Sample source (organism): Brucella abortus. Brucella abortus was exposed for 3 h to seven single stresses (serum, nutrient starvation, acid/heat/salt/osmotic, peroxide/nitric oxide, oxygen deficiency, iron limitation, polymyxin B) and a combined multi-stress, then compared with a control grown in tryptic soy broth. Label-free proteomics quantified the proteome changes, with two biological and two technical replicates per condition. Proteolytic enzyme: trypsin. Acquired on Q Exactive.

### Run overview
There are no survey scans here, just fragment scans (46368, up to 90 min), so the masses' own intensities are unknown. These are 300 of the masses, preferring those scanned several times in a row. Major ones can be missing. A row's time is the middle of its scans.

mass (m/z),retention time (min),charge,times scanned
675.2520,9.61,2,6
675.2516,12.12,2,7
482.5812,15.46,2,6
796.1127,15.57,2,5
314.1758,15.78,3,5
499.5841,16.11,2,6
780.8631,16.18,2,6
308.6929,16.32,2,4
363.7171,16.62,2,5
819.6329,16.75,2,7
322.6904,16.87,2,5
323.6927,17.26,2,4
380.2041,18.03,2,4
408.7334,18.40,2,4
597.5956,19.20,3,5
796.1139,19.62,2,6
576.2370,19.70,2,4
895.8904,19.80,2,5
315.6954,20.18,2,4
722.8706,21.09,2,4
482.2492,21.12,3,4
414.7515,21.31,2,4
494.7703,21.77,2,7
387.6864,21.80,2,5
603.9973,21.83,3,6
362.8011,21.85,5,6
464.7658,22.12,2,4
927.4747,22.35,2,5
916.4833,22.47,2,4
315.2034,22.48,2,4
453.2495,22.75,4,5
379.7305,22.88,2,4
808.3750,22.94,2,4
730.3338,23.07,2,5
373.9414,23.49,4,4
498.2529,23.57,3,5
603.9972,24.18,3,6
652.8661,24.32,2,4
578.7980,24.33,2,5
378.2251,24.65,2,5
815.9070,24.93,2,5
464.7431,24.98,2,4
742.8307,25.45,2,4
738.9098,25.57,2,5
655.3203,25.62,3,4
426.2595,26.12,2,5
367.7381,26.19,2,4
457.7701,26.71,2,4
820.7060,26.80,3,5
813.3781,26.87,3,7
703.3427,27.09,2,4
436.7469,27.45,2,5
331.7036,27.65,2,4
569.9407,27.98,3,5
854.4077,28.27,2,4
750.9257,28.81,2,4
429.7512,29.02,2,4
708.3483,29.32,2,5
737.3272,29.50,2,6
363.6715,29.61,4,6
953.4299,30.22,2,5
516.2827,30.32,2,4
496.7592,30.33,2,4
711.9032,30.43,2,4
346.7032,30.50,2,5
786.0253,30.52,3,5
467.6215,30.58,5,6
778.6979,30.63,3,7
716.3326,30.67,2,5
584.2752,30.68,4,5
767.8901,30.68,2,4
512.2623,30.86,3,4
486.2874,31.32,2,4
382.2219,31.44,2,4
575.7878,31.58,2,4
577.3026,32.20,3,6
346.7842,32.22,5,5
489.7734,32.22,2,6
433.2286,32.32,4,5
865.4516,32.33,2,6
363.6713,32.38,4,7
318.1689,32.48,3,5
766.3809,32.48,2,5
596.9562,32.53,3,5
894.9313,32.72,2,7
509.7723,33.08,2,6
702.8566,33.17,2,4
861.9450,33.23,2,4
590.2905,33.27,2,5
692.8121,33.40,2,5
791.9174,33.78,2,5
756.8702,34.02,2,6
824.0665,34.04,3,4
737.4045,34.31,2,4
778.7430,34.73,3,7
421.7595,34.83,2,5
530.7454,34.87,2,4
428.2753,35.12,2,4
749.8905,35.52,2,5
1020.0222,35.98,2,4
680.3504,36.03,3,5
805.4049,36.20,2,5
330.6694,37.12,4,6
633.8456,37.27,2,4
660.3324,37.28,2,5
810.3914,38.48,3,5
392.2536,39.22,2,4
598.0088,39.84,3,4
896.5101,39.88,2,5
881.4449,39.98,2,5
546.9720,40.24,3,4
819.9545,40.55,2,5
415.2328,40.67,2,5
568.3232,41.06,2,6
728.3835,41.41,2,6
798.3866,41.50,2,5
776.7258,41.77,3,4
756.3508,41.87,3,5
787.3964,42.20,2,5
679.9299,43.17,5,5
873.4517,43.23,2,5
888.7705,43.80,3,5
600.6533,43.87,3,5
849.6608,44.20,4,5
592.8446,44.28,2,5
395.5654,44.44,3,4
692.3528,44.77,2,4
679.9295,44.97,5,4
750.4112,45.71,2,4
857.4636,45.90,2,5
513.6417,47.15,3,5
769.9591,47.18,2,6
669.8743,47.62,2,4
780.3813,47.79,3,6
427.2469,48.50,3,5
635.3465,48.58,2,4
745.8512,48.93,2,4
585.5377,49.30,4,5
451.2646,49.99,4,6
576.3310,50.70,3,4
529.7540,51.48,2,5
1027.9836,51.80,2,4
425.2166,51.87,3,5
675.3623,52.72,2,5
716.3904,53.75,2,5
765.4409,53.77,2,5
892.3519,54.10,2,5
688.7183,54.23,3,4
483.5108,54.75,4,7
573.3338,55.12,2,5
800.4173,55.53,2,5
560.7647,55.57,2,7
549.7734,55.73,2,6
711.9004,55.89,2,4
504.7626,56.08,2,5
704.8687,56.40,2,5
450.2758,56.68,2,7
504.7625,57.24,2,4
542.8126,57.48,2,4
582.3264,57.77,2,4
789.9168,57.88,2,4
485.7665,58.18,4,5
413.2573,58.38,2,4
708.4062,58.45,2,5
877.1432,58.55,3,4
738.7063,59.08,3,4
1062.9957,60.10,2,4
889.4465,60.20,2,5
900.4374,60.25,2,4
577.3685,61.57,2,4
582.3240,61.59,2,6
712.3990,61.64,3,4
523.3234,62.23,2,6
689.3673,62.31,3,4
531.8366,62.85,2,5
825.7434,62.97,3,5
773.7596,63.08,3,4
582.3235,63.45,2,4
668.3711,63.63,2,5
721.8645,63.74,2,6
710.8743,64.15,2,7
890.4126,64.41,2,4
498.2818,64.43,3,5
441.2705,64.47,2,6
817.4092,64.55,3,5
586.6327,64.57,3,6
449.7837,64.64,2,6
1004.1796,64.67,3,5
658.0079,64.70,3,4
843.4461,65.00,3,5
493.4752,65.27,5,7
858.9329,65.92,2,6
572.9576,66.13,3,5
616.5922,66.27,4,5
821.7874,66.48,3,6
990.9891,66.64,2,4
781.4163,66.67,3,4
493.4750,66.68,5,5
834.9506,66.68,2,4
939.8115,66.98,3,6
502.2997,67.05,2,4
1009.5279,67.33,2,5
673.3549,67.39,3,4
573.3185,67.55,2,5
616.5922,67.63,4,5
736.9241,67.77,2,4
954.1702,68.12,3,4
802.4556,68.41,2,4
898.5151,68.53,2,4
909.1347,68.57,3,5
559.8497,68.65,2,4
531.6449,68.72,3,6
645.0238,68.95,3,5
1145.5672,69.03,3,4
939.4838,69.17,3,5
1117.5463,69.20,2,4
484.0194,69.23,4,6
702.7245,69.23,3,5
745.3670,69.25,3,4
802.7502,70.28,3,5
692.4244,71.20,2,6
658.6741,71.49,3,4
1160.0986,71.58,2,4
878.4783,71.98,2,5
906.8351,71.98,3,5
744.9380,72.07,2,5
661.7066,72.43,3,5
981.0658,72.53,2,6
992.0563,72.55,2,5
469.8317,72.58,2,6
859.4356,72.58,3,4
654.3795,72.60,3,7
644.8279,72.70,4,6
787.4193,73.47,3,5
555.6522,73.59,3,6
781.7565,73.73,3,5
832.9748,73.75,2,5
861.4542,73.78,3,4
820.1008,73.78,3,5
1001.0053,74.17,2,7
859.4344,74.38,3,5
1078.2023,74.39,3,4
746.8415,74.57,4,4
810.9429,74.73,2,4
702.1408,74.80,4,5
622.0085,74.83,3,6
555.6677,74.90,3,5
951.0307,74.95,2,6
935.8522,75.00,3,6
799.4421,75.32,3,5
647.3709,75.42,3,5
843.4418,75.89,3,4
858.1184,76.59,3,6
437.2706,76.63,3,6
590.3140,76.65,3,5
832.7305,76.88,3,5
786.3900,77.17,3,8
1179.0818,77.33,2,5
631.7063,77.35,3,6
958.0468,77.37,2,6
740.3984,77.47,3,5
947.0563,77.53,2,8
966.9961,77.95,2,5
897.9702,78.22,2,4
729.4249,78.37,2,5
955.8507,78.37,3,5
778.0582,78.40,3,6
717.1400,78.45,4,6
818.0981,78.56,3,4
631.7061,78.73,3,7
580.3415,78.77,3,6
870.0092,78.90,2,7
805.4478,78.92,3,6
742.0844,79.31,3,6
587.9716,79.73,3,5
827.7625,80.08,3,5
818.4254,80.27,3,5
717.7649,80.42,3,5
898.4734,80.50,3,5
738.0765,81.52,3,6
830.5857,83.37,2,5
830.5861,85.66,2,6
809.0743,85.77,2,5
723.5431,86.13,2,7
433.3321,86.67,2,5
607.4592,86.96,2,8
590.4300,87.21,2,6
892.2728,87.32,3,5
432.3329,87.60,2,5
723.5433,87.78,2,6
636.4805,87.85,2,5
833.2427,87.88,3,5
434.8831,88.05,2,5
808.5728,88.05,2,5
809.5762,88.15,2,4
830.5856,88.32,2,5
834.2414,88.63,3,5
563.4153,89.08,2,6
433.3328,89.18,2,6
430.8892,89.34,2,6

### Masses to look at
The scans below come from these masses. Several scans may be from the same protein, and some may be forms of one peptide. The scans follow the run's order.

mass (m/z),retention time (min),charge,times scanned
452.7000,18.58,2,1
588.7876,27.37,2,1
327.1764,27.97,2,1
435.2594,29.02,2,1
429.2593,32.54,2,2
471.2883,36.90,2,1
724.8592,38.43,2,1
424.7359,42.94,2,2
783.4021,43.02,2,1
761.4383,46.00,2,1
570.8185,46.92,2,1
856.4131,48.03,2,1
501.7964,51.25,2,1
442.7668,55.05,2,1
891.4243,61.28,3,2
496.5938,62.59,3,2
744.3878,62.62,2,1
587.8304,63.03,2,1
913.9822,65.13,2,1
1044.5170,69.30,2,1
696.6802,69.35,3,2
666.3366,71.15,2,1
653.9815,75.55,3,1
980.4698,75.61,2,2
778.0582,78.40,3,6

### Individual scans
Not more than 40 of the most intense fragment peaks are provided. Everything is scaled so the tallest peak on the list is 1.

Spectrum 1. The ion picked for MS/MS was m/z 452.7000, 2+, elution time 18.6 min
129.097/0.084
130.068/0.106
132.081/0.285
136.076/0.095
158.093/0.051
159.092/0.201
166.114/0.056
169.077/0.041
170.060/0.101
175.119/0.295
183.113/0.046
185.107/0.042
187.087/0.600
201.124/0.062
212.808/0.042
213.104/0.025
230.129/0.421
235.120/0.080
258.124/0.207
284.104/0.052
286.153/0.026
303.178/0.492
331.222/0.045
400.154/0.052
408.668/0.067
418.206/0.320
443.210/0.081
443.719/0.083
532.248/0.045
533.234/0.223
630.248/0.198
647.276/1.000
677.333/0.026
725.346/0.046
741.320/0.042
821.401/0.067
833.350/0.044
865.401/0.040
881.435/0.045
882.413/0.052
Call: AWNDDGAR, 99%
Protein: Thioredoxin (trx-2, Q579B4)
Explained peaks: 175.119 -> y1, 303.178 -> y3, 418.206 -> y4, 533.234 -> y5, 647.276 -> y6, 833.350 -> y7, 258.124 -> b2, 158.093 -> y1-17, 286.153 -> y3-17, 630.248 -> y6-17, 408.668 -> y7-17(2+), 230.129 -> a2, 159.092 -> immonium W

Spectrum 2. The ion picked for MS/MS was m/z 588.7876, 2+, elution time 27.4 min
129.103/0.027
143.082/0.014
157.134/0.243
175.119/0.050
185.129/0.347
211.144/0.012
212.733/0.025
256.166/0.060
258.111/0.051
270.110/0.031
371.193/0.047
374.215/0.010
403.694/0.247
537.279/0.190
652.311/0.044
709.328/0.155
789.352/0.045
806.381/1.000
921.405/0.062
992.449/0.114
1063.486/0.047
Call: LAADPGDYQAR, 99%
Protein: Thioredoxin (trx-2, Q579B4)
Explained peaks: 175.119 -> y1, 374.215 -> y3, 537.279 -> y4, 652.311 -> y5, 709.328 -> y6, 806.381 -> y7, 403.694 -> y7(2+), 921.405 -> y8, 992.449 -> y9, 1063.486 -> y10, 185.129 -> b2, 256.166 -> b3, 371.193 -> b4, 789.352 -> y7-17, 157.134 -> a2, 143.082 -> internal AA, 258.111 -> internal AAD, 270.110 -> internal DPG

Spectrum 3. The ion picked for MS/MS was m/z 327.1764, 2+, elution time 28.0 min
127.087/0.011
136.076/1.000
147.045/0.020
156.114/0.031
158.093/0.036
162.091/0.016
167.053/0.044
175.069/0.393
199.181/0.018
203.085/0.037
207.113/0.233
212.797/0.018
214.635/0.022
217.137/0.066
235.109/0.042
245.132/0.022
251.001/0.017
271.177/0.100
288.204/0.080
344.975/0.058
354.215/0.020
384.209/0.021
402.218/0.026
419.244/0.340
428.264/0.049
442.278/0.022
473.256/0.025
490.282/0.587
Call: unknown

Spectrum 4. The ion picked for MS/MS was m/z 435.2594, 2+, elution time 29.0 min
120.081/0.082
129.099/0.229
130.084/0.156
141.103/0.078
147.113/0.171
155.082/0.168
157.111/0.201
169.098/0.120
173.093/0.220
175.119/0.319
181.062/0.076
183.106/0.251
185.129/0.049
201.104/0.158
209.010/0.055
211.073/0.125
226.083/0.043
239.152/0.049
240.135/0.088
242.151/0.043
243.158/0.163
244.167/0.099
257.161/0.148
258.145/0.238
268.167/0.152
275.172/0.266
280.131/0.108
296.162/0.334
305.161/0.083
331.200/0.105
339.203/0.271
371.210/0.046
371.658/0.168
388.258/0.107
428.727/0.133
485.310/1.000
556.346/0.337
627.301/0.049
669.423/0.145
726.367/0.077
Call: EALAPLQK, 99%
Protein: ABC transporter, ATP-binding protein (BruAb1_0711, Q57E48)
Explained peaks: 147.113 -> y1, 275.172 -> y2, 388.258 -> y3, 485.310 -> y4, 243.158 -> y4(2+), 556.346 -> y5, 669.423 -> y6, 130.084 -> y1-17, 257.161 -> y2-18, 258.145 -> y2-17, 296.162 -> b3-18, 173.093 -> a2, 141.103 -> internal AP-28, 169.098 -> internal AP, 185.129 -> internal AL, 242.151 -> internal LQ, 339.203 -> internal PLQ

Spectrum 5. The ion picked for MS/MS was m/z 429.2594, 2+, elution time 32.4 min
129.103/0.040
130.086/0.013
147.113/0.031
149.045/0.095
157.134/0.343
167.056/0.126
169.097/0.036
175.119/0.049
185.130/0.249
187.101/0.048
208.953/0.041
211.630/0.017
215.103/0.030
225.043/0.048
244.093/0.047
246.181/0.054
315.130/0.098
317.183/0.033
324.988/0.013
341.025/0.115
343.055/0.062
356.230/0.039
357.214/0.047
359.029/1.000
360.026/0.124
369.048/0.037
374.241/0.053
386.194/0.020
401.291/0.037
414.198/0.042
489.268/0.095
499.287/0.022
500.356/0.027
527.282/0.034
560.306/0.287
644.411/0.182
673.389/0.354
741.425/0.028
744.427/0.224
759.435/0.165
Call: LALADQVK, 99%
Protein: Thioredoxin (trx-2, Q579B4)
Explained peaks: 147.113 -> y1, 246.181 -> y2, 374.241 -> y3, 489.268 -> y4, 560.306 -> y5, 673.389 -> y6, 744.427 -> y7, 185.130 -> b2, 129.103 -> y1-18, 130.086 -> y1-17, 356.230 -> y3-18, 357.214 -> y3-17, 157.134 -> a2, 315.130 -> internal ADQ, 414.198 -> internal ADQV
Probable second peptide in the scan: VDGSVIIR (2+, m/z 429.76): 175.119 -> y1, 215.103 -> b2, 401.291 -> y3, 500.356 -> y4, 644.411 -> y6, 759.435 -> y7

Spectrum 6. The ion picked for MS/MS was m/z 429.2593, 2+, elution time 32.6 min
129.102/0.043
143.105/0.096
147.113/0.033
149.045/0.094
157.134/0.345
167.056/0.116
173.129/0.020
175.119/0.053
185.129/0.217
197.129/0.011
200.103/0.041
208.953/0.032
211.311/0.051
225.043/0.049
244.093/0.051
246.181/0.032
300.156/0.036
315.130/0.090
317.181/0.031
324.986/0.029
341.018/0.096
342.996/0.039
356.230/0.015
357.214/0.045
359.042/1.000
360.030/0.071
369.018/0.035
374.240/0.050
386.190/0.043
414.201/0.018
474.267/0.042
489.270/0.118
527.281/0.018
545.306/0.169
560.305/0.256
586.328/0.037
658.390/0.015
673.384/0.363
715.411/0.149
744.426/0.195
Same precursor as scan 5 and at about the same time. The peaks in common include that scan's b2, y1, y2, y3, y4, y5, y6 and y7.
Call: LALADQVK, 99%
Protein: Thioredoxin (trx-2, Q579B4)
Explained peaks: 147.113 -> y1, 246.181 -> y2, 374.240 -> y3, 489.270 -> y4, 560.305 -> y5, 673.384 -> y6, 744.426 -> y7, 185.129 -> b2, 129.102 -> y1-18, 356.230 -> y3-18, 357.214 -> y3-17, 157.134 -> a2, 300.156 -> internal LAD, 315.130 -> internal ADQ, 414.201 -> internal ADQV
Probable second peptide in the scan: AAGIADAIR (2+, m/z 429.25): 175.119 -> y1, 200.103 -> b3, 474.267 -> y4, 545.306 -> y5, 658.390 -> y6, 715.411 -> y7

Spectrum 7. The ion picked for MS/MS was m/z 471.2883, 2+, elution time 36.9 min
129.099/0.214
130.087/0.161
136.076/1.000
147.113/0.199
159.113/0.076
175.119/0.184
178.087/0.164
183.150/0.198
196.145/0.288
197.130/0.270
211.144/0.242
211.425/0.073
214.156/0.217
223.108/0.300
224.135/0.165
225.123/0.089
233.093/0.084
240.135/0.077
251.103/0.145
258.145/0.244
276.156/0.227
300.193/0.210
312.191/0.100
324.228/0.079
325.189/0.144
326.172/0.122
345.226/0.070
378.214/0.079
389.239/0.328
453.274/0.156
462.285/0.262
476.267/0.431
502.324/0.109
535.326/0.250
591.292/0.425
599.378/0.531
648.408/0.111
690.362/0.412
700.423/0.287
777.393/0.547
Call: QLTPIIEK, 99%
Protein: Thioredoxin (trx-2, Q579B4)
Explained peaks: 147.113 -> y1, 276.156 -> y2, 389.239 -> y3, 502.324 -> y4, 599.378 -> y5, 300.193 -> y5(2+), 700.423 -> y6, 130.087 -> y1-17, 258.145 -> y2-18, 225.123 -> b2-17, 325.189 -> b3-18, 326.172 -> b3-17, 535.326 -> b5-18, 648.408 -> b6-18, 214.156 -> a2, 462.285 -> precursor-18(2+), 312.191 -> internal LTP, 324.228 -> internal PII, 453.274 -> internal PIIE
Probable second peptide in the scan: YSVDMAVR (2+, m/z 470.73): 175.119 -> y1, 251.103 -> b2, 345.226 -> y3, 476.267 -> y4, 591.292 -> y5, 690.362 -> y6, 777.393 -> y7

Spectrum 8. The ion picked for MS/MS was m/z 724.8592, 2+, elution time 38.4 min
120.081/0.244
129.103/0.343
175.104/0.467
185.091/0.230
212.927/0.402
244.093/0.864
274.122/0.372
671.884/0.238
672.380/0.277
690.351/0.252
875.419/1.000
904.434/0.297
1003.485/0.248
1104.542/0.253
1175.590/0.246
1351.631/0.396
Call: MAAASLDDVAGQTAK, 60%
Protein: Hypothetical membrane protein (BruAb2_0767, Q577L6), if the peptide is right
Explained peaks: 904.434 -> y9, 1104.542 -> y11, 1175.590 -> y12, 274.122 -> b3, 129.103 -> y1-18

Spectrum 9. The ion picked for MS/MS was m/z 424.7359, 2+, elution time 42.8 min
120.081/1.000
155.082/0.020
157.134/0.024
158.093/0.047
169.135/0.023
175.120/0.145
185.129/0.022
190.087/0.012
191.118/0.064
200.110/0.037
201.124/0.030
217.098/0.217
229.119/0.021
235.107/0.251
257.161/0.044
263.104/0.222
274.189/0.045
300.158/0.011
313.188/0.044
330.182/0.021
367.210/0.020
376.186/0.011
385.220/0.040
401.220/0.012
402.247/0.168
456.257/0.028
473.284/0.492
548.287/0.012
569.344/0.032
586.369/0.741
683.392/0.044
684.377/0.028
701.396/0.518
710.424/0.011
Call: FDLAQVR, 99%
Protein: Thioredoxin (trx-2, Q579B4)
Explained peaks: 175.120 -> y1, 274.189 -> y2, 402.247 -> y3, 473.284 -> y4, 586.369 -> y5, 701.396 -> y6, 263.104 -> b2, 376.186 -> b3, 158.093 -> y1-17, 257.161 -> y2-17, 385.220 -> y3-17, 456.257 -> y4-17, 569.344 -> y5-17, 683.392 -> y6-18, 235.107 -> a2, 157.134 -> internal LA-28, 185.129 -> internal LA, 201.124 -> internal DL-28, 229.119 -> internal DL, 300.158 -> internal DLA, 313.188 -> internal LAQ, 120.081 -> immonium F

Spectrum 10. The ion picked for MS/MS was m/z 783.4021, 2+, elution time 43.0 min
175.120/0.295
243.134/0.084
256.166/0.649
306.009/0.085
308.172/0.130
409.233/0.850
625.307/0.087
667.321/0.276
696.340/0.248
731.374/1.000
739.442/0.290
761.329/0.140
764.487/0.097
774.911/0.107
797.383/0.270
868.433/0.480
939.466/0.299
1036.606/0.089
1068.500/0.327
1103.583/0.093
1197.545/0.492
Call: AALLEEAATATDPHR, 99%
Protein: ABC transporter, ATP-binding protein (BruAb1_0711, Q57E48)
Explained peaks: 175.120 -> y1, 409.233 -> y3, 625.307 -> y5, 696.340 -> y6, 797.383 -> y7, 868.433 -> y8, 939.466 -> y9, 1068.500 -> y10, 1197.545 -> y11, 256.166 -> b3, 243.134 -> internal LE

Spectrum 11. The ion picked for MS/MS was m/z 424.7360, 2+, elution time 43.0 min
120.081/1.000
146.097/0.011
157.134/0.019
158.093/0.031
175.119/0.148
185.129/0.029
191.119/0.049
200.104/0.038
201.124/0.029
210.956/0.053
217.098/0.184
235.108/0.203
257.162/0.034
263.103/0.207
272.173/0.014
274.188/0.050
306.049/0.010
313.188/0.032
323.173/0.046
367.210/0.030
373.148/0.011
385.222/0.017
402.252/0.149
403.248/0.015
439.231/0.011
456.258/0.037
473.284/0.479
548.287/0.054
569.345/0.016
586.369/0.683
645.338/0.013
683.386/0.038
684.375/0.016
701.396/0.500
The same precursor as scan 9 and at about the same time. Shared peaks include that scan's b2, y1, y2, y4, y5 and y6.
Call: FDLAQVR, 99%
Protein: Thioredoxin (trx-2, Q579B4)
Explained peaks: 175.119 -> y1, 274.188 -> y2, 473.284 -> y4, 586.369 -> y5, 701.396 -> y6, 263.103 -> b2, 158.093 -> y1-17, 257.162 -> y2-17, 385.222 -> y3-17, 456.258 -> y4-17, 569.345 -> y5-17, 683.386 -> y6-18, 684.375 -> y6-17, 235.108 -> a2, 157.134 -> internal LA-28, 185.129 -> internal LA, 200.104 -> internal AQ, 313.188 -> internal LAQ, 120.081 -> immonium F

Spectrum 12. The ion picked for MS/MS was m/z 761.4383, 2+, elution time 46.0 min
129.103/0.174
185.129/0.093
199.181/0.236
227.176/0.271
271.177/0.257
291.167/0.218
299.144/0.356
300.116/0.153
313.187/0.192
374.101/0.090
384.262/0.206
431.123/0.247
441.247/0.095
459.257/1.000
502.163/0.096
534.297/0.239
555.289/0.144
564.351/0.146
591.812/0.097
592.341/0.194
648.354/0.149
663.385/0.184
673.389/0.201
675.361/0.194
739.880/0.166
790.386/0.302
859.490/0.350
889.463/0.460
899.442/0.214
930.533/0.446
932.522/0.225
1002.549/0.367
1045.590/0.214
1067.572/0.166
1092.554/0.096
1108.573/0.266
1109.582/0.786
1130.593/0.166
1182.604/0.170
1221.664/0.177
Call: LLIDHASVTLPAGSK, 99%
Protein: ABC transporter, ATP-binding protein (BruAb1_0711, Q57E48)
Explained peaks: 291.167 -> y3, 459.257 -> y5, 673.389 -> y7, 859.490 -> y9, 930.533 -> y10, 534.297 -> y11(2+), 1182.604 -> y12, 591.812 -> y12(2+), 648.354 -> y13(2+), 227.176 -> b2, 592.341 -> b5, 663.385 -> b6, 129.103 -> y1-18, 441.247 -> y5-18, 932.522 -> b9-18, 199.181 -> a2, 564.351 -> a5

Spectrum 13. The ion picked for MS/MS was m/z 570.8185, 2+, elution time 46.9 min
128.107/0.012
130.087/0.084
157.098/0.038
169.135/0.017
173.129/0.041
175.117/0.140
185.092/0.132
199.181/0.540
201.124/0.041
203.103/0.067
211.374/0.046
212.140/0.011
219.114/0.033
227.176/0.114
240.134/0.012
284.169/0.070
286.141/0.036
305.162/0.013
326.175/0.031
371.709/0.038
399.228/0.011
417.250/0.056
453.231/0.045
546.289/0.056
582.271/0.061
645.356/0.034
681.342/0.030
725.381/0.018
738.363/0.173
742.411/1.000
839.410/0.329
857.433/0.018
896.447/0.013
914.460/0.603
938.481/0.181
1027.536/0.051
Call: LIGDPVELER, 99%
Protein: Thioredoxin (trx-2, Q579B4)
Explained peaks: 175.117 -> y1, 417.250 -> y3, 546.289 -> y4, 645.356 -> y5, 742.411 -> y6, 371.709 -> y6(2+), 857.433 -> y7, 914.460 -> y8, 1027.536 -> y9, 227.176 -> b2, 399.228 -> b4, 725.381 -> y6-17, 896.447 -> y8-18, 199.181 -> a2, 286.141 -> internal IGD, 326.175 -> internal PVE

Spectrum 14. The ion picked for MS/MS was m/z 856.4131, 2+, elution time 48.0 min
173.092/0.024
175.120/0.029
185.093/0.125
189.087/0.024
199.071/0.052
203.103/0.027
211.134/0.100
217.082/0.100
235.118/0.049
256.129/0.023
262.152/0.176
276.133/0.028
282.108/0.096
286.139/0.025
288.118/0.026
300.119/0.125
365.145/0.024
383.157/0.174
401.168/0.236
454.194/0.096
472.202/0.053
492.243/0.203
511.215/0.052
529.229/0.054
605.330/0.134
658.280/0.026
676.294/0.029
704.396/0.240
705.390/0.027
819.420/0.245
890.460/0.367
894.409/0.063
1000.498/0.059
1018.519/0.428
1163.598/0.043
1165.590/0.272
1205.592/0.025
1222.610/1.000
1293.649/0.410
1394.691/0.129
Call: DTTTAGFQADVITESR, 99%
Protein: Thioredoxin (trx-2, Q579B4)
Explained peaks: 175.120 -> y1, 262.152 -> y2, 492.243 -> y4, 605.330 -> y5, 704.396 -> y6, 819.420 -> y7, 890.460 -> y8, 1018.519 -> y9, 1165.590 -> y10, 1222.610 -> y11, 1293.649 -> y12, 1394.691 -> y13, 217.082 -> b2, 1205.592 -> y11-17, 199.071 -> b2-18, 300.119 -> b3-18, 401.168 -> b4-18, 472.202 -> b5-18, 529.229 -> b6-18, 676.294 -> b7-18, 189.087 -> a2, 173.092 -> internal TA, 185.093 -> internal TT-18, 203.103 -> internal TT, 276.133 -> internal FQ, 286.139 -> internal ADV

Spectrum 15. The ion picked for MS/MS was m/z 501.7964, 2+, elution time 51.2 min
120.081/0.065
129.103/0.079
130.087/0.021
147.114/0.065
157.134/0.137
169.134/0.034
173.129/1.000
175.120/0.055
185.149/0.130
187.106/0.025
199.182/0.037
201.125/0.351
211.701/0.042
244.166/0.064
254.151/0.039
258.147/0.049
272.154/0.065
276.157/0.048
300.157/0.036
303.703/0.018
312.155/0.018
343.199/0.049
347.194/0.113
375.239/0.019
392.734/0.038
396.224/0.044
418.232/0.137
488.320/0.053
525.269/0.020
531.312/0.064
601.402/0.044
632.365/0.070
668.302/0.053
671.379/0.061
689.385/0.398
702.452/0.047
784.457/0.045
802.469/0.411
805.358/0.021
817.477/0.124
Call: SLLGTLAAEK, 99%
Protein: Thioredoxin (trx-2, Q579B4)
Explained peaks: 147.114 -> y1, 276.157 -> y2, 347.194 -> y3, 418.232 -> y4, 531.312 -> y5, 632.365 -> y6, 689.385 -> y7, 802.469 -> y8, 201.125 -> b2, 129.103 -> y1-18, 130.087 -> y1-17, 258.147 -> y2-18, 671.379 -> y7-18, 784.457 -> y8-18, 392.734 -> y8-18(2+), 173.129 -> a2, 343.199 -> internal GTLA

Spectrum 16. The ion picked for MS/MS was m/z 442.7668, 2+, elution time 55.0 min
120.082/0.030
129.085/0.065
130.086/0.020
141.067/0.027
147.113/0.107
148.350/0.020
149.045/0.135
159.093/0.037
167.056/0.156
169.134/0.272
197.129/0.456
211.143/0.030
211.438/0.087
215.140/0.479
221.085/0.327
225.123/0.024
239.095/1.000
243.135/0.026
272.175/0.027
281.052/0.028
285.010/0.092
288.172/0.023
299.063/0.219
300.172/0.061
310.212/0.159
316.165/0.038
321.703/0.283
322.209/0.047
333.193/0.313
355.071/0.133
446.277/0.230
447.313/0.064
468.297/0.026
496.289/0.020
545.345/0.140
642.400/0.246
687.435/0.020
Call: ELPVIWK, 99%
Protein: Hypothetical membrane protein (BruAb2_0767, Q577L6)
Explained peaks: 147.113 -> y1, 333.193 -> y2, 446.277 -> y3, 545.345 -> y4, 642.400 -> y5, 321.703 -> y5(2+), 243.135 -> b2, 130.086 -> y1-17, 316.165 -> y2-17, 225.123 -> b2-18, 215.140 -> a2, 310.212 -> internal LPV, 159.093 -> immonium W

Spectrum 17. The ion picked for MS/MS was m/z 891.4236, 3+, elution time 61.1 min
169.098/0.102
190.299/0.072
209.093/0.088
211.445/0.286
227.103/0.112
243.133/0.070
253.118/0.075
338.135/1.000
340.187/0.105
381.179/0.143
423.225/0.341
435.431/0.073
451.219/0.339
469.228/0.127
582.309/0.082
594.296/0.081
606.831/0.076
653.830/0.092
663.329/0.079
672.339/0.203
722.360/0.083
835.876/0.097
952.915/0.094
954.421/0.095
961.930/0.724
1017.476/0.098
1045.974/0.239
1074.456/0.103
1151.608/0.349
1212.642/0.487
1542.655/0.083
Call: not identified

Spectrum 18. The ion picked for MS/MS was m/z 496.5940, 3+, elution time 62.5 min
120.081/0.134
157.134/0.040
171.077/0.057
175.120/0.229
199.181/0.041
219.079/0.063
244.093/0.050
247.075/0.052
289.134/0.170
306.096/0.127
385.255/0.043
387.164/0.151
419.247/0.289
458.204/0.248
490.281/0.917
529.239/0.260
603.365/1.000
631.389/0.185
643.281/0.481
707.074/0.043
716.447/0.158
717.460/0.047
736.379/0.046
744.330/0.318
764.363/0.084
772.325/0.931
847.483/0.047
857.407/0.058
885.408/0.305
Call: RDDAANELLAIMR, 99%
Protein: Thioredoxin (trx-2, Q579B4)
Explained peaks: 175.120 -> y1, 419.247 -> y3, 490.281 -> y4, 603.365 -> y5, 716.447 -> y6, 387.164 -> b3, 458.204 -> b4, 529.239 -> b5, 643.281 -> b6, 772.325 -> b7, 885.408 -> b8, 289.134 -> y2-17, 744.330 -> a7, 244.093 -> internal NE

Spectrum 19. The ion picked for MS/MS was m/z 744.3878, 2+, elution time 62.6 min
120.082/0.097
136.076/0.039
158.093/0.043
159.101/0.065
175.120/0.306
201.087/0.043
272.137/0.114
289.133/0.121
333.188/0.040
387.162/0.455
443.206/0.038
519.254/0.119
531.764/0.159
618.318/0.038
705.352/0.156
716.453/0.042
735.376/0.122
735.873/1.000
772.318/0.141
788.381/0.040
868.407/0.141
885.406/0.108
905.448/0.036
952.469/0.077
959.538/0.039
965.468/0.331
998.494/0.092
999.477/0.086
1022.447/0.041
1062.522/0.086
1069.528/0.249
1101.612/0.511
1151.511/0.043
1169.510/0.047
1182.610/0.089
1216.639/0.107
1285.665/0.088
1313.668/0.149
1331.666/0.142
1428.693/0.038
The same neutral mass as scan 18, in a different charge state and at about the same time. Recurring here: that scan's b3, b7, b8, y1 and y6.
Call: RDDAANELLAIMR, 99%
Protein: Thioredoxin (trx-2, Q579B4)
Explained peaks: 175.120 -> y1, 716.453 -> y6, 959.538 -> y8, 1101.612 -> y10, 1216.639 -> y11, 1331.666 -> y12, 272.137 -> b2, 387.162 -> b3, 772.318 -> b7, 885.406 -> b8, 443.206 -> b8(2+), 998.494 -> b9, 1069.528 -> b10, 1182.610 -> b11, 1313.668 -> b12, 158.093 -> y1-17, 289.133 -> y2-17, 1285.665 -> a12, 735.376 -> precursor-18(2+), 735.873 -> precursor-17(2+)
Probable second peptide in the scan: ESFMLHYNFPPYSVGETGR (3+, m/z 744.35): 333.188 -> y3, 519.254 -> y5, 618.318 -> y6, 705.352 -> y7, 965.468 -> y9, 1022.447 -> b8, 1062.522 -> y10, 1169.510 -> b9

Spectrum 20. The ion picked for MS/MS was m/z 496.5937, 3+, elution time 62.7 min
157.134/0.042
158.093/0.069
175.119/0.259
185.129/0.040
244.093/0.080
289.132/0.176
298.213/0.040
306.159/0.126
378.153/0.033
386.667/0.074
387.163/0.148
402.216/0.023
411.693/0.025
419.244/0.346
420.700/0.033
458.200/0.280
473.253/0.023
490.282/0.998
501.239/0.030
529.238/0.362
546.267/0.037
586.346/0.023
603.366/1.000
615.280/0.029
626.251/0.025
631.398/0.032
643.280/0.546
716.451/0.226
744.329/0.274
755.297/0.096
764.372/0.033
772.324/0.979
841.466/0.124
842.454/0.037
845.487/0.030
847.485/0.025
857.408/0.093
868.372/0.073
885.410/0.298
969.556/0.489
Same precursor as scan 18 and at about the same time. The peaks in common include that scan's b6, b7, b8, y1, y3, y4, y5 and y6.
Call: RDDAANELLAIMR, 99%
Protein: Thioredoxin (trx-2, Q579B4)
Explained peaks: 175.119 -> y1, 306.159 -> y2, 419.244 -> y3, 490.282 -> y4, 603.366 -> y5, 716.451 -> y6, 845.487 -> y7, 387.163 -> b3, 458.200 -> b4, 529.238 -> b5, 643.280 -> b6, 772.324 -> b7, 386.667 -> b7(2+), 885.410 -> b8, 158.093 -> y1-17, 289.132 -> y2-17, 402.216 -> y3-17, 473.253 -> y4-17, 626.251 -> b6-17, 755.297 -> b7-17, 378.153 -> b7-17(2+), 501.239 -> a5, 744.329 -> a7, 857.408 -> a8, 157.134 -> internal LA-28, 185.129 -> internal LA, 244.093 -> internal NE, 298.213 -> internal LLA

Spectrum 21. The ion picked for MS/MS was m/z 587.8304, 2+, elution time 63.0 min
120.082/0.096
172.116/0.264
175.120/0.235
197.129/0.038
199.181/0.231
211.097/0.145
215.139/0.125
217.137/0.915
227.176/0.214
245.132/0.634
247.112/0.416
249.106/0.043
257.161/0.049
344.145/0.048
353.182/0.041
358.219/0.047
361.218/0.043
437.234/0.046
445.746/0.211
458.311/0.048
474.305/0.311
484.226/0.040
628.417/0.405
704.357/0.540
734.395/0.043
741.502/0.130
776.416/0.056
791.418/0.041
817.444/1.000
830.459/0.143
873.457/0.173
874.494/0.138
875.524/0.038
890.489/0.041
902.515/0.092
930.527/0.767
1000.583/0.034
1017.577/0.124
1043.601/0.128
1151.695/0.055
Call: MLILDDISVR, 99%
Protein: ABC transporter, ATP-binding protein (BruAb1_0711, Q57E48)
Explained peaks: 175.120 -> y1, 361.218 -> y3, 474.305 -> y4, 704.357 -> y6, 817.444 -> y7, 930.527 -> y8, 1043.601 -> y9, 245.132 -> b2, 358.219 -> b3, 257.161 -> y2-17, 217.137 -> a2, 199.181 -> internal LI-28, 227.176 -> internal LI, 344.145 -> internal LDD

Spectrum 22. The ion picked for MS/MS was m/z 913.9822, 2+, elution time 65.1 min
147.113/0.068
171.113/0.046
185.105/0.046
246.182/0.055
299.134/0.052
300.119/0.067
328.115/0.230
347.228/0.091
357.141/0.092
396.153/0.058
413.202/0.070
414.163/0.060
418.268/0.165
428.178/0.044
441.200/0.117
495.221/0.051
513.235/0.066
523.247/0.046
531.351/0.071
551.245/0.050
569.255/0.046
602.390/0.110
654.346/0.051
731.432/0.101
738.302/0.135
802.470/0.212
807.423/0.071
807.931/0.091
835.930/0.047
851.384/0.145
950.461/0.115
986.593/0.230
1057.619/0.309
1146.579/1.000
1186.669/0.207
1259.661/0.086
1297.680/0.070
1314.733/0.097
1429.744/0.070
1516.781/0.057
Call: VGGPSDQEAALAEAIATVK, 99%
Protein: Thioredoxin (trx-2, Q579B4)
Explained peaks: 147.113 -> y1, 246.182 -> y2, 347.228 -> y3, 418.268 -> y4, 531.351 -> y5, 602.390 -> y6, 731.432 -> y7, 802.470 -> y8, 986.593 -> y10, 1057.619 -> y11, 1186.669 -> y12, 1314.733 -> y13, 1429.744 -> y14, 1516.781 -> y15, 807.423 -> y16(2+), 835.930 -> y17(2+), 513.235 -> b6, 495.221 -> b6-18, 299.134 -> internal GGPS, 300.119 -> internal PSD, 357.141 -> internal GPSD, 428.178 -> internal PSDQ, 807.931 -> y16(2+) M+1
Probable second peptide in the scan: LGAPDDLPVVIC[+57.0215]GMAGSR (2+, m/z 914.46): 171.113 -> b2, 569.255 -> b6, 738.302 -> y7, 851.384 -> y8, 950.461 -> y9, 1146.579 -> y11, 1259.661 -> y12

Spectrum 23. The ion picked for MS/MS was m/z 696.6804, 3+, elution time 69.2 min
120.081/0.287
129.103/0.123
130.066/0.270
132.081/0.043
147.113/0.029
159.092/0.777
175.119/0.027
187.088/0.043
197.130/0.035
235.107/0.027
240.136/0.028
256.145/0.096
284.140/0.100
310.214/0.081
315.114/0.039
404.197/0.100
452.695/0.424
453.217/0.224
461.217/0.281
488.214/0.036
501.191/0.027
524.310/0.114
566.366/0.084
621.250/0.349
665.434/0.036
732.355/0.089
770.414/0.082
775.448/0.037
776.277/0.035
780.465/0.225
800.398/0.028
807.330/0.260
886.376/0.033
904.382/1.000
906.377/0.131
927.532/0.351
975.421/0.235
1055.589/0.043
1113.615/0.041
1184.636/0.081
Call: KQPVLVDFWAPWC[+57.0215]GPC[+57.0215]K, 99%
Protein: Thioredoxin (trx-2, Q579B4)
Explained peaks: 147.113 -> y1, 404.197 -> y3, 461.217 -> y4, 621.250 -> y5, 807.330 -> y6, 904.382 -> y7, 452.695 -> y7(2+), 975.421 -> y8, 488.214 -> y8(2+), 566.366 -> b5, 665.434 -> b6, 780.465 -> b7, 927.532 -> b8, 1113.615 -> b9, 129.103 -> y1-18, 240.136 -> b2-17, 197.130 -> internal PV, 256.145 -> internal PW-28, 284.140 -> internal PW, 310.214 -> internal PVL, 315.114 -> internal C[+57.0215]GP, 501.191 -> internal PWC[+57.0215]G, 524.310 -> internal PVLVD, 120.081 -> immonium F, 159.092 -> immonium W

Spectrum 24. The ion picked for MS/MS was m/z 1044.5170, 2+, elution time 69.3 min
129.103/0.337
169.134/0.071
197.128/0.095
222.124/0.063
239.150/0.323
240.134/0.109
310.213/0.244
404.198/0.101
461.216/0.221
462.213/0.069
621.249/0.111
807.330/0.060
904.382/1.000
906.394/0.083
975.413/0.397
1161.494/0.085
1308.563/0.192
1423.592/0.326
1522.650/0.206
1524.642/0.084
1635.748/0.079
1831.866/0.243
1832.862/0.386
The same neutral mass as scan 23, at another charge and at about the same time. The peaks in common include scan 23's y3, y4, y5, y6, y7 and y8.
Call: KQPVLVDFWAPWC[+57.0215]GPC[+57.0215]K, 99%
Protein: Thioredoxin (trx-2, Q579B4)
Explained peaks: 404.198 -> y3, 461.216 -> y4, 621.249 -> y5, 807.330 -> y6, 904.382 -> y7, 975.413 -> y8, 1161.494 -> y9, 1308.563 -> y10, 1423.592 -> y11, 1522.650 -> y12, 1635.748 -> y13, 1831.866 -> y15, 129.103 -> y1-18, 239.150 -> b2-18, 240.134 -> b2-17, 169.134 -> internal PV-28, 197.128 -> internal PV, 310.213 -> internal PVL, 1832.862 -> y15 M+1

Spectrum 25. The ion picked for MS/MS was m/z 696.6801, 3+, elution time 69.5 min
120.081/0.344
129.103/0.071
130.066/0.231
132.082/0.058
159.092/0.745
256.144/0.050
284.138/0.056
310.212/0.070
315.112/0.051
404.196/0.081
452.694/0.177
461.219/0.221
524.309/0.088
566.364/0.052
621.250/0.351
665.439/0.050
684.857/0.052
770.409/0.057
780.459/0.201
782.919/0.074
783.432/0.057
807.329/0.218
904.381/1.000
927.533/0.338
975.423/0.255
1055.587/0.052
The same precursor as scan 23 and at about the same time. Recurring here: scan 23's b8, y3, y4, y5, y6, y7, y7(2+) and y8.
Call: KQPVLVDFWAPWC[+57.0215]GPC[+57.0215]K, 99%
Protein: Thioredoxin (trx-2, Q579B4)
Explained peaks: 404.196 -> y3, 461.219 -> y4, 621.250 -> y5, 807.329 -> y6, 904.381 -> y7, 452.694 -> y7(2+), 975.423 -> y8, 566.364 -> b5, 665.439 -> b6, 780.459 -> b7, 927.533 -> b8, 129.103 -> y1-18, 256.144 -> internal PW-28, 284.138 -> internal PW, 310.212 -> internal PVL, 315.112 -> internal C[+57.0215]GP, 524.309 -> internal PVLVD, 120.081 -> immonium F, 159.092 -> immonium W

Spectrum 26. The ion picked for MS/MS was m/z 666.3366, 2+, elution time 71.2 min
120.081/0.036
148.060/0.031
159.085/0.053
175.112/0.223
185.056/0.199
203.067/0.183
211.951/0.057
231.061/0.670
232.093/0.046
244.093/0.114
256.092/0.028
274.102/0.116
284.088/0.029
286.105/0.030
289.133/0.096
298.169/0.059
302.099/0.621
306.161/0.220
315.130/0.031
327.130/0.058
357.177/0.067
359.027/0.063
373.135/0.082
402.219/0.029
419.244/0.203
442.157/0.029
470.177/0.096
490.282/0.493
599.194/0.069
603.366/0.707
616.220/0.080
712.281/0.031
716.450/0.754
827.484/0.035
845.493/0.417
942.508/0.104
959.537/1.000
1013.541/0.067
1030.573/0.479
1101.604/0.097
Compared with scan 20, the neutral mass is about 156.10 Da lighter. The peaks in common include scan 20's y2, y3, y4, y5, y6 and y7. Moved by the same mass: that scan's b3 to 231.061 (b2 here), b4 to 302.099 (b3 here), b5 to 373.135 (b4 here), b7 to 616.220 (b6 here).
Call: DDAANELLAIMR, 99%
Protein: Thioredoxin (trx-2, Q579B4)
Explained peaks: 306.161 -> y2, 419.244 -> y3, 490.282 -> y4, 603.366 -> y5, 716.450 -> y6, 845.493 -> y7, 959.537 -> y8, 1030.573 -> y9, 1101.604 -> y10, 231.061 -> b2, 302.099 -> b3, 373.135 -> b4, 616.220 -> b6, 289.133 -> y2-17, 402.219 -> y3-17, 827.484 -> y7-18, 942.508 -> y8-17, 1013.541 -> y9-17, 284.088 -> b3-18, 599.194 -> b6-17, 712.281 -> b7-17, 203.067 -> a2, 274.102 -> a3, 244.093 -> internal NE, 315.130 -> internal ANE, 357.177 -> internal NEL

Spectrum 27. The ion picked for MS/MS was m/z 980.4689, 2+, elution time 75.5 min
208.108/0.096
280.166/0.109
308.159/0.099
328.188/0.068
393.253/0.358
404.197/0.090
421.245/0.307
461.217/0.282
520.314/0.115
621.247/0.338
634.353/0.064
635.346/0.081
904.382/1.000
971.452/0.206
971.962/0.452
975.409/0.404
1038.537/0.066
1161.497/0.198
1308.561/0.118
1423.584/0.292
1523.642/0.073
Against scan 25, the neutral mass is about 128.10 Da lighter. Shared peaks include that scan's y3, y4, y5, y7 and y8.
Call: QPVLVDFWAPWC[+57.0215]GPC[+57.0215]K, 99%
Protein: Thioredoxin (trx-2, Q579B4)
Explained peaks: 404.197 -> y3, 461.217 -> y4, 621.247 -> y5, 904.382 -> y7, 975.409 -> y8, 1161.497 -> y9, 1308.561 -> y10, 1423.584 -> y11, 208.108 -> b2-18, 308.159 -> b3-17, 421.245 -> b4-17, 520.314 -> b5-17, 634.353 -> b6-18, 635.346 -> b6-17, 1038.537 -> b9-18, 971.452 -> precursor-18(2+), 971.962 -> precursor-17(2+), 328.188 -> internal LVD

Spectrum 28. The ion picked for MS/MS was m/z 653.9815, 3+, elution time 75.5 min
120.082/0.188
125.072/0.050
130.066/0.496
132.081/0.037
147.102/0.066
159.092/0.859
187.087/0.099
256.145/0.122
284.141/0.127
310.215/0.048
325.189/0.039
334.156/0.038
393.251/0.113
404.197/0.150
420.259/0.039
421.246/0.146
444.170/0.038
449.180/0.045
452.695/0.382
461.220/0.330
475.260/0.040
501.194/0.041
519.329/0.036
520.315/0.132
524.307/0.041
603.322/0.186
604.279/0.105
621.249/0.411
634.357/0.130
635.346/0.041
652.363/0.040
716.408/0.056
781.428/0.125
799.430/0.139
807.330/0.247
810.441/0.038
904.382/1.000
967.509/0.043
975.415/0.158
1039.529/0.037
Same neutral mass as scan 27, at another charge and at about the same time. Shared peaks include scan 27's y3, y4, y5, y7 and y8.
Call: QPVLVDFWAPWC[+57.0215]GPC[+57.0215]K, 99%
Protein: Thioredoxin (trx-2, Q579B4)
Explained peaks: 404.197 -> y3, 461.220 -> y4, 621.249 -> y5, 807.330 -> y6, 904.382 -> y7, 452.695 -> y7(2+), 975.415 -> y8, 325.189 -> b3, 652.363 -> b6, 799.430 -> b7, 420.259 -> b4-18, 421.246 -> b4-17, 519.329 -> b5-18, 520.315 -> b5-17, 634.357 -> b6-18, 635.346 -> b6-17, 781.428 -> b7-18, 967.509 -> b8-18, 1039.529 -> b9-17, 256.145 -> internal PW-28, 284.141 -> internal PW, 310.215 -> internal PVL, 334.156 -> internal FW, 444.170 -> internal PWC[+57.0215], 449.180 -> internal DFW, 475.260 -> internal LVDF, 501.194 -> internal PWC[+57.0215]G, 524.307 -> internal PVLVD, 120.082 -> immonium F, 159.092 -> immonium W

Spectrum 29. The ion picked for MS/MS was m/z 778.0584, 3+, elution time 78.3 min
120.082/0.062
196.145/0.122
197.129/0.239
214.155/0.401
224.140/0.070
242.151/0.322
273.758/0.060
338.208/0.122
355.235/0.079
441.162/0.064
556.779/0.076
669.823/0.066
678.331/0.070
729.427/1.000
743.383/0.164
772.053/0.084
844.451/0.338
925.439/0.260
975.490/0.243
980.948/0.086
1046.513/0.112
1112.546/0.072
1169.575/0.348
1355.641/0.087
Call: QLLQFFEAWGHMDPATLTAR, 90%
Protein: Thioredoxin (trx-2, Q579B4)
Explained peaks: 729.427 -> y7, 844.451 -> y8, 975.490 -> y9, 1112.546 -> y10, 556.779 -> y10(2+), 1169.575 -> y11, 1355.641 -> y12, 678.331 -> y12(2+), 925.439 -> y16(2+), 242.151 -> b2, 355.235 -> b3, 669.823 -> y12-17(2+), 980.948 -> y17-17(2+), 224.140 -> b2-18, 338.208 -> b3-17, 214.155 -> a2, 772.053 -> precursor-18(3+), 120.082 -> immonium F

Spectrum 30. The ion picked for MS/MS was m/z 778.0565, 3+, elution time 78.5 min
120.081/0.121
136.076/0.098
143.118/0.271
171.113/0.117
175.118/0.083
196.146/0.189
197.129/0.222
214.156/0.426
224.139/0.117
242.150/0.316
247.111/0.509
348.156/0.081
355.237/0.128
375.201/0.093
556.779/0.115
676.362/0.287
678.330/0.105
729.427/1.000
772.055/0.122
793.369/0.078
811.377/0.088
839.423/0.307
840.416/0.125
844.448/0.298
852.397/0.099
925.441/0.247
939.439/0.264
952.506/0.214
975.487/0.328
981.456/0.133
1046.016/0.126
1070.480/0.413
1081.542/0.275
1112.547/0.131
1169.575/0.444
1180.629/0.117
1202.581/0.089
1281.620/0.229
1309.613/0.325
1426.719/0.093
Same precursor as scan 29 and at about the same time. Recurring here: scan 29's y7, y8, y9, y10, y10(2+), y11, y12(2+) and y16(2+).
Call: QLLQFFEAWGHMDPATLTAR, 99%
Protein: Thioredoxin (trx-2, Q579B4)
Explained peaks: 175.118 -> y1, 729.427 -> y7, 844.448 -> y8, 975.487 -> y9, 1112.547 -> y10, 556.779 -> y10(2+), 1169.575 -> y11, 678.330 -> y12(2+), 925.441 -> y16(2+), 1046.016 -> y18(2+), 242.150 -> b2, 355.237 -> b3, 224.139 -> b2-18, 1202.581 -> b10-18, 793.369 -> b13-18(2+), 214.156 -> a2, 772.055 -> precursor-18(3+), 348.156 -> internal FEA, 120.081 -> immonium F

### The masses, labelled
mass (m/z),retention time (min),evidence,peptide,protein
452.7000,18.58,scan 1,AWNDDGAR,trx-2
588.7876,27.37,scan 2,LAADPGDYQAR,trx-2
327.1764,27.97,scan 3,unknown,-
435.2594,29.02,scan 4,EALAPLQK,"ABC transporter, ATP-binding protein (Q57E48)"
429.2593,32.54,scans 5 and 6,LALADQVK,trx-2
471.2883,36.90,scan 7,QLTPIIEK,trx-2
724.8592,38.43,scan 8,MAAASLDDVAGQTAK (uncertain),"Hypothetical membrane protein (Q577L6), if the peptide is right"
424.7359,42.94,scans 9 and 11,FDLAQVR,trx-2
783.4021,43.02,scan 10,AALLEEAATATDPHR,"ABC transporter, ATP-binding protein (Q57E48)"
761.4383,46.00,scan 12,LLIDHASVTLPAGSK,"ABC transporter, ATP-binding protein (Q57E48)"
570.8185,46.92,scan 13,LIGDPVELER,trx-2
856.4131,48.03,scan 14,DTTTAGFQADVITESR,trx-2
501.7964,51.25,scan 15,SLLGTLAAEK,trx-2
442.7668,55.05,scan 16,ELPVIWK,Hypothetical membrane protein (Q577L6)
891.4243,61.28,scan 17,unknown,-
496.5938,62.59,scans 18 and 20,RDDAANELLAIMR,trx-2
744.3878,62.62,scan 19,RDDAANELLAIMR,trx-2
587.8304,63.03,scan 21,MLILDDISVR,"ABC transporter, ATP-binding protein (Q57E48)"
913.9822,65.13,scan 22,VGGPSDQEAALAEAIATVK,trx-2
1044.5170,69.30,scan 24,KQPVLVDFWAPWC[+57.0215]GPC[+57.0215]K,trx-2
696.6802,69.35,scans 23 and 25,KQPVLVDFWAPWC[+57.0215]GPC[+57.0215]K,trx-2
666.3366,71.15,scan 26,DDAANELLAIMR,trx-2
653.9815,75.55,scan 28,QPVLVDFWAPWC[+57.0215]GPC[+57.0215]K,trx-2
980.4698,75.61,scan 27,QPVLVDFWAPWC[+57.0215]GPC[+57.0215]K,trx-2
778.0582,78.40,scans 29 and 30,QLLQFFEAWGHMDPATLTAR,trx-2

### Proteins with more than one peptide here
- Scans 1, 2, 5, 6, 7, 9, 11, 13, 14, 15, 18, 19, 20, 22, 23, 24, 25, 26, 27, 28, 29 and 30: 14 peptides of Thioredoxin (trx-2, Q579B4). These scans cover residues 45-85, 147-165, 212-221, 234-251, 253-270, 276-288, 292-299 and 301-320 of its 329 residues.
- Scans 4, 10, 12 and 21: 4 peptides of ABC transporter, ATP-binding protein (BruAb1_0711, Q57E48). These scans cover residues 1-10, 15-29, 92-106 and 550-557 of its 627 residues.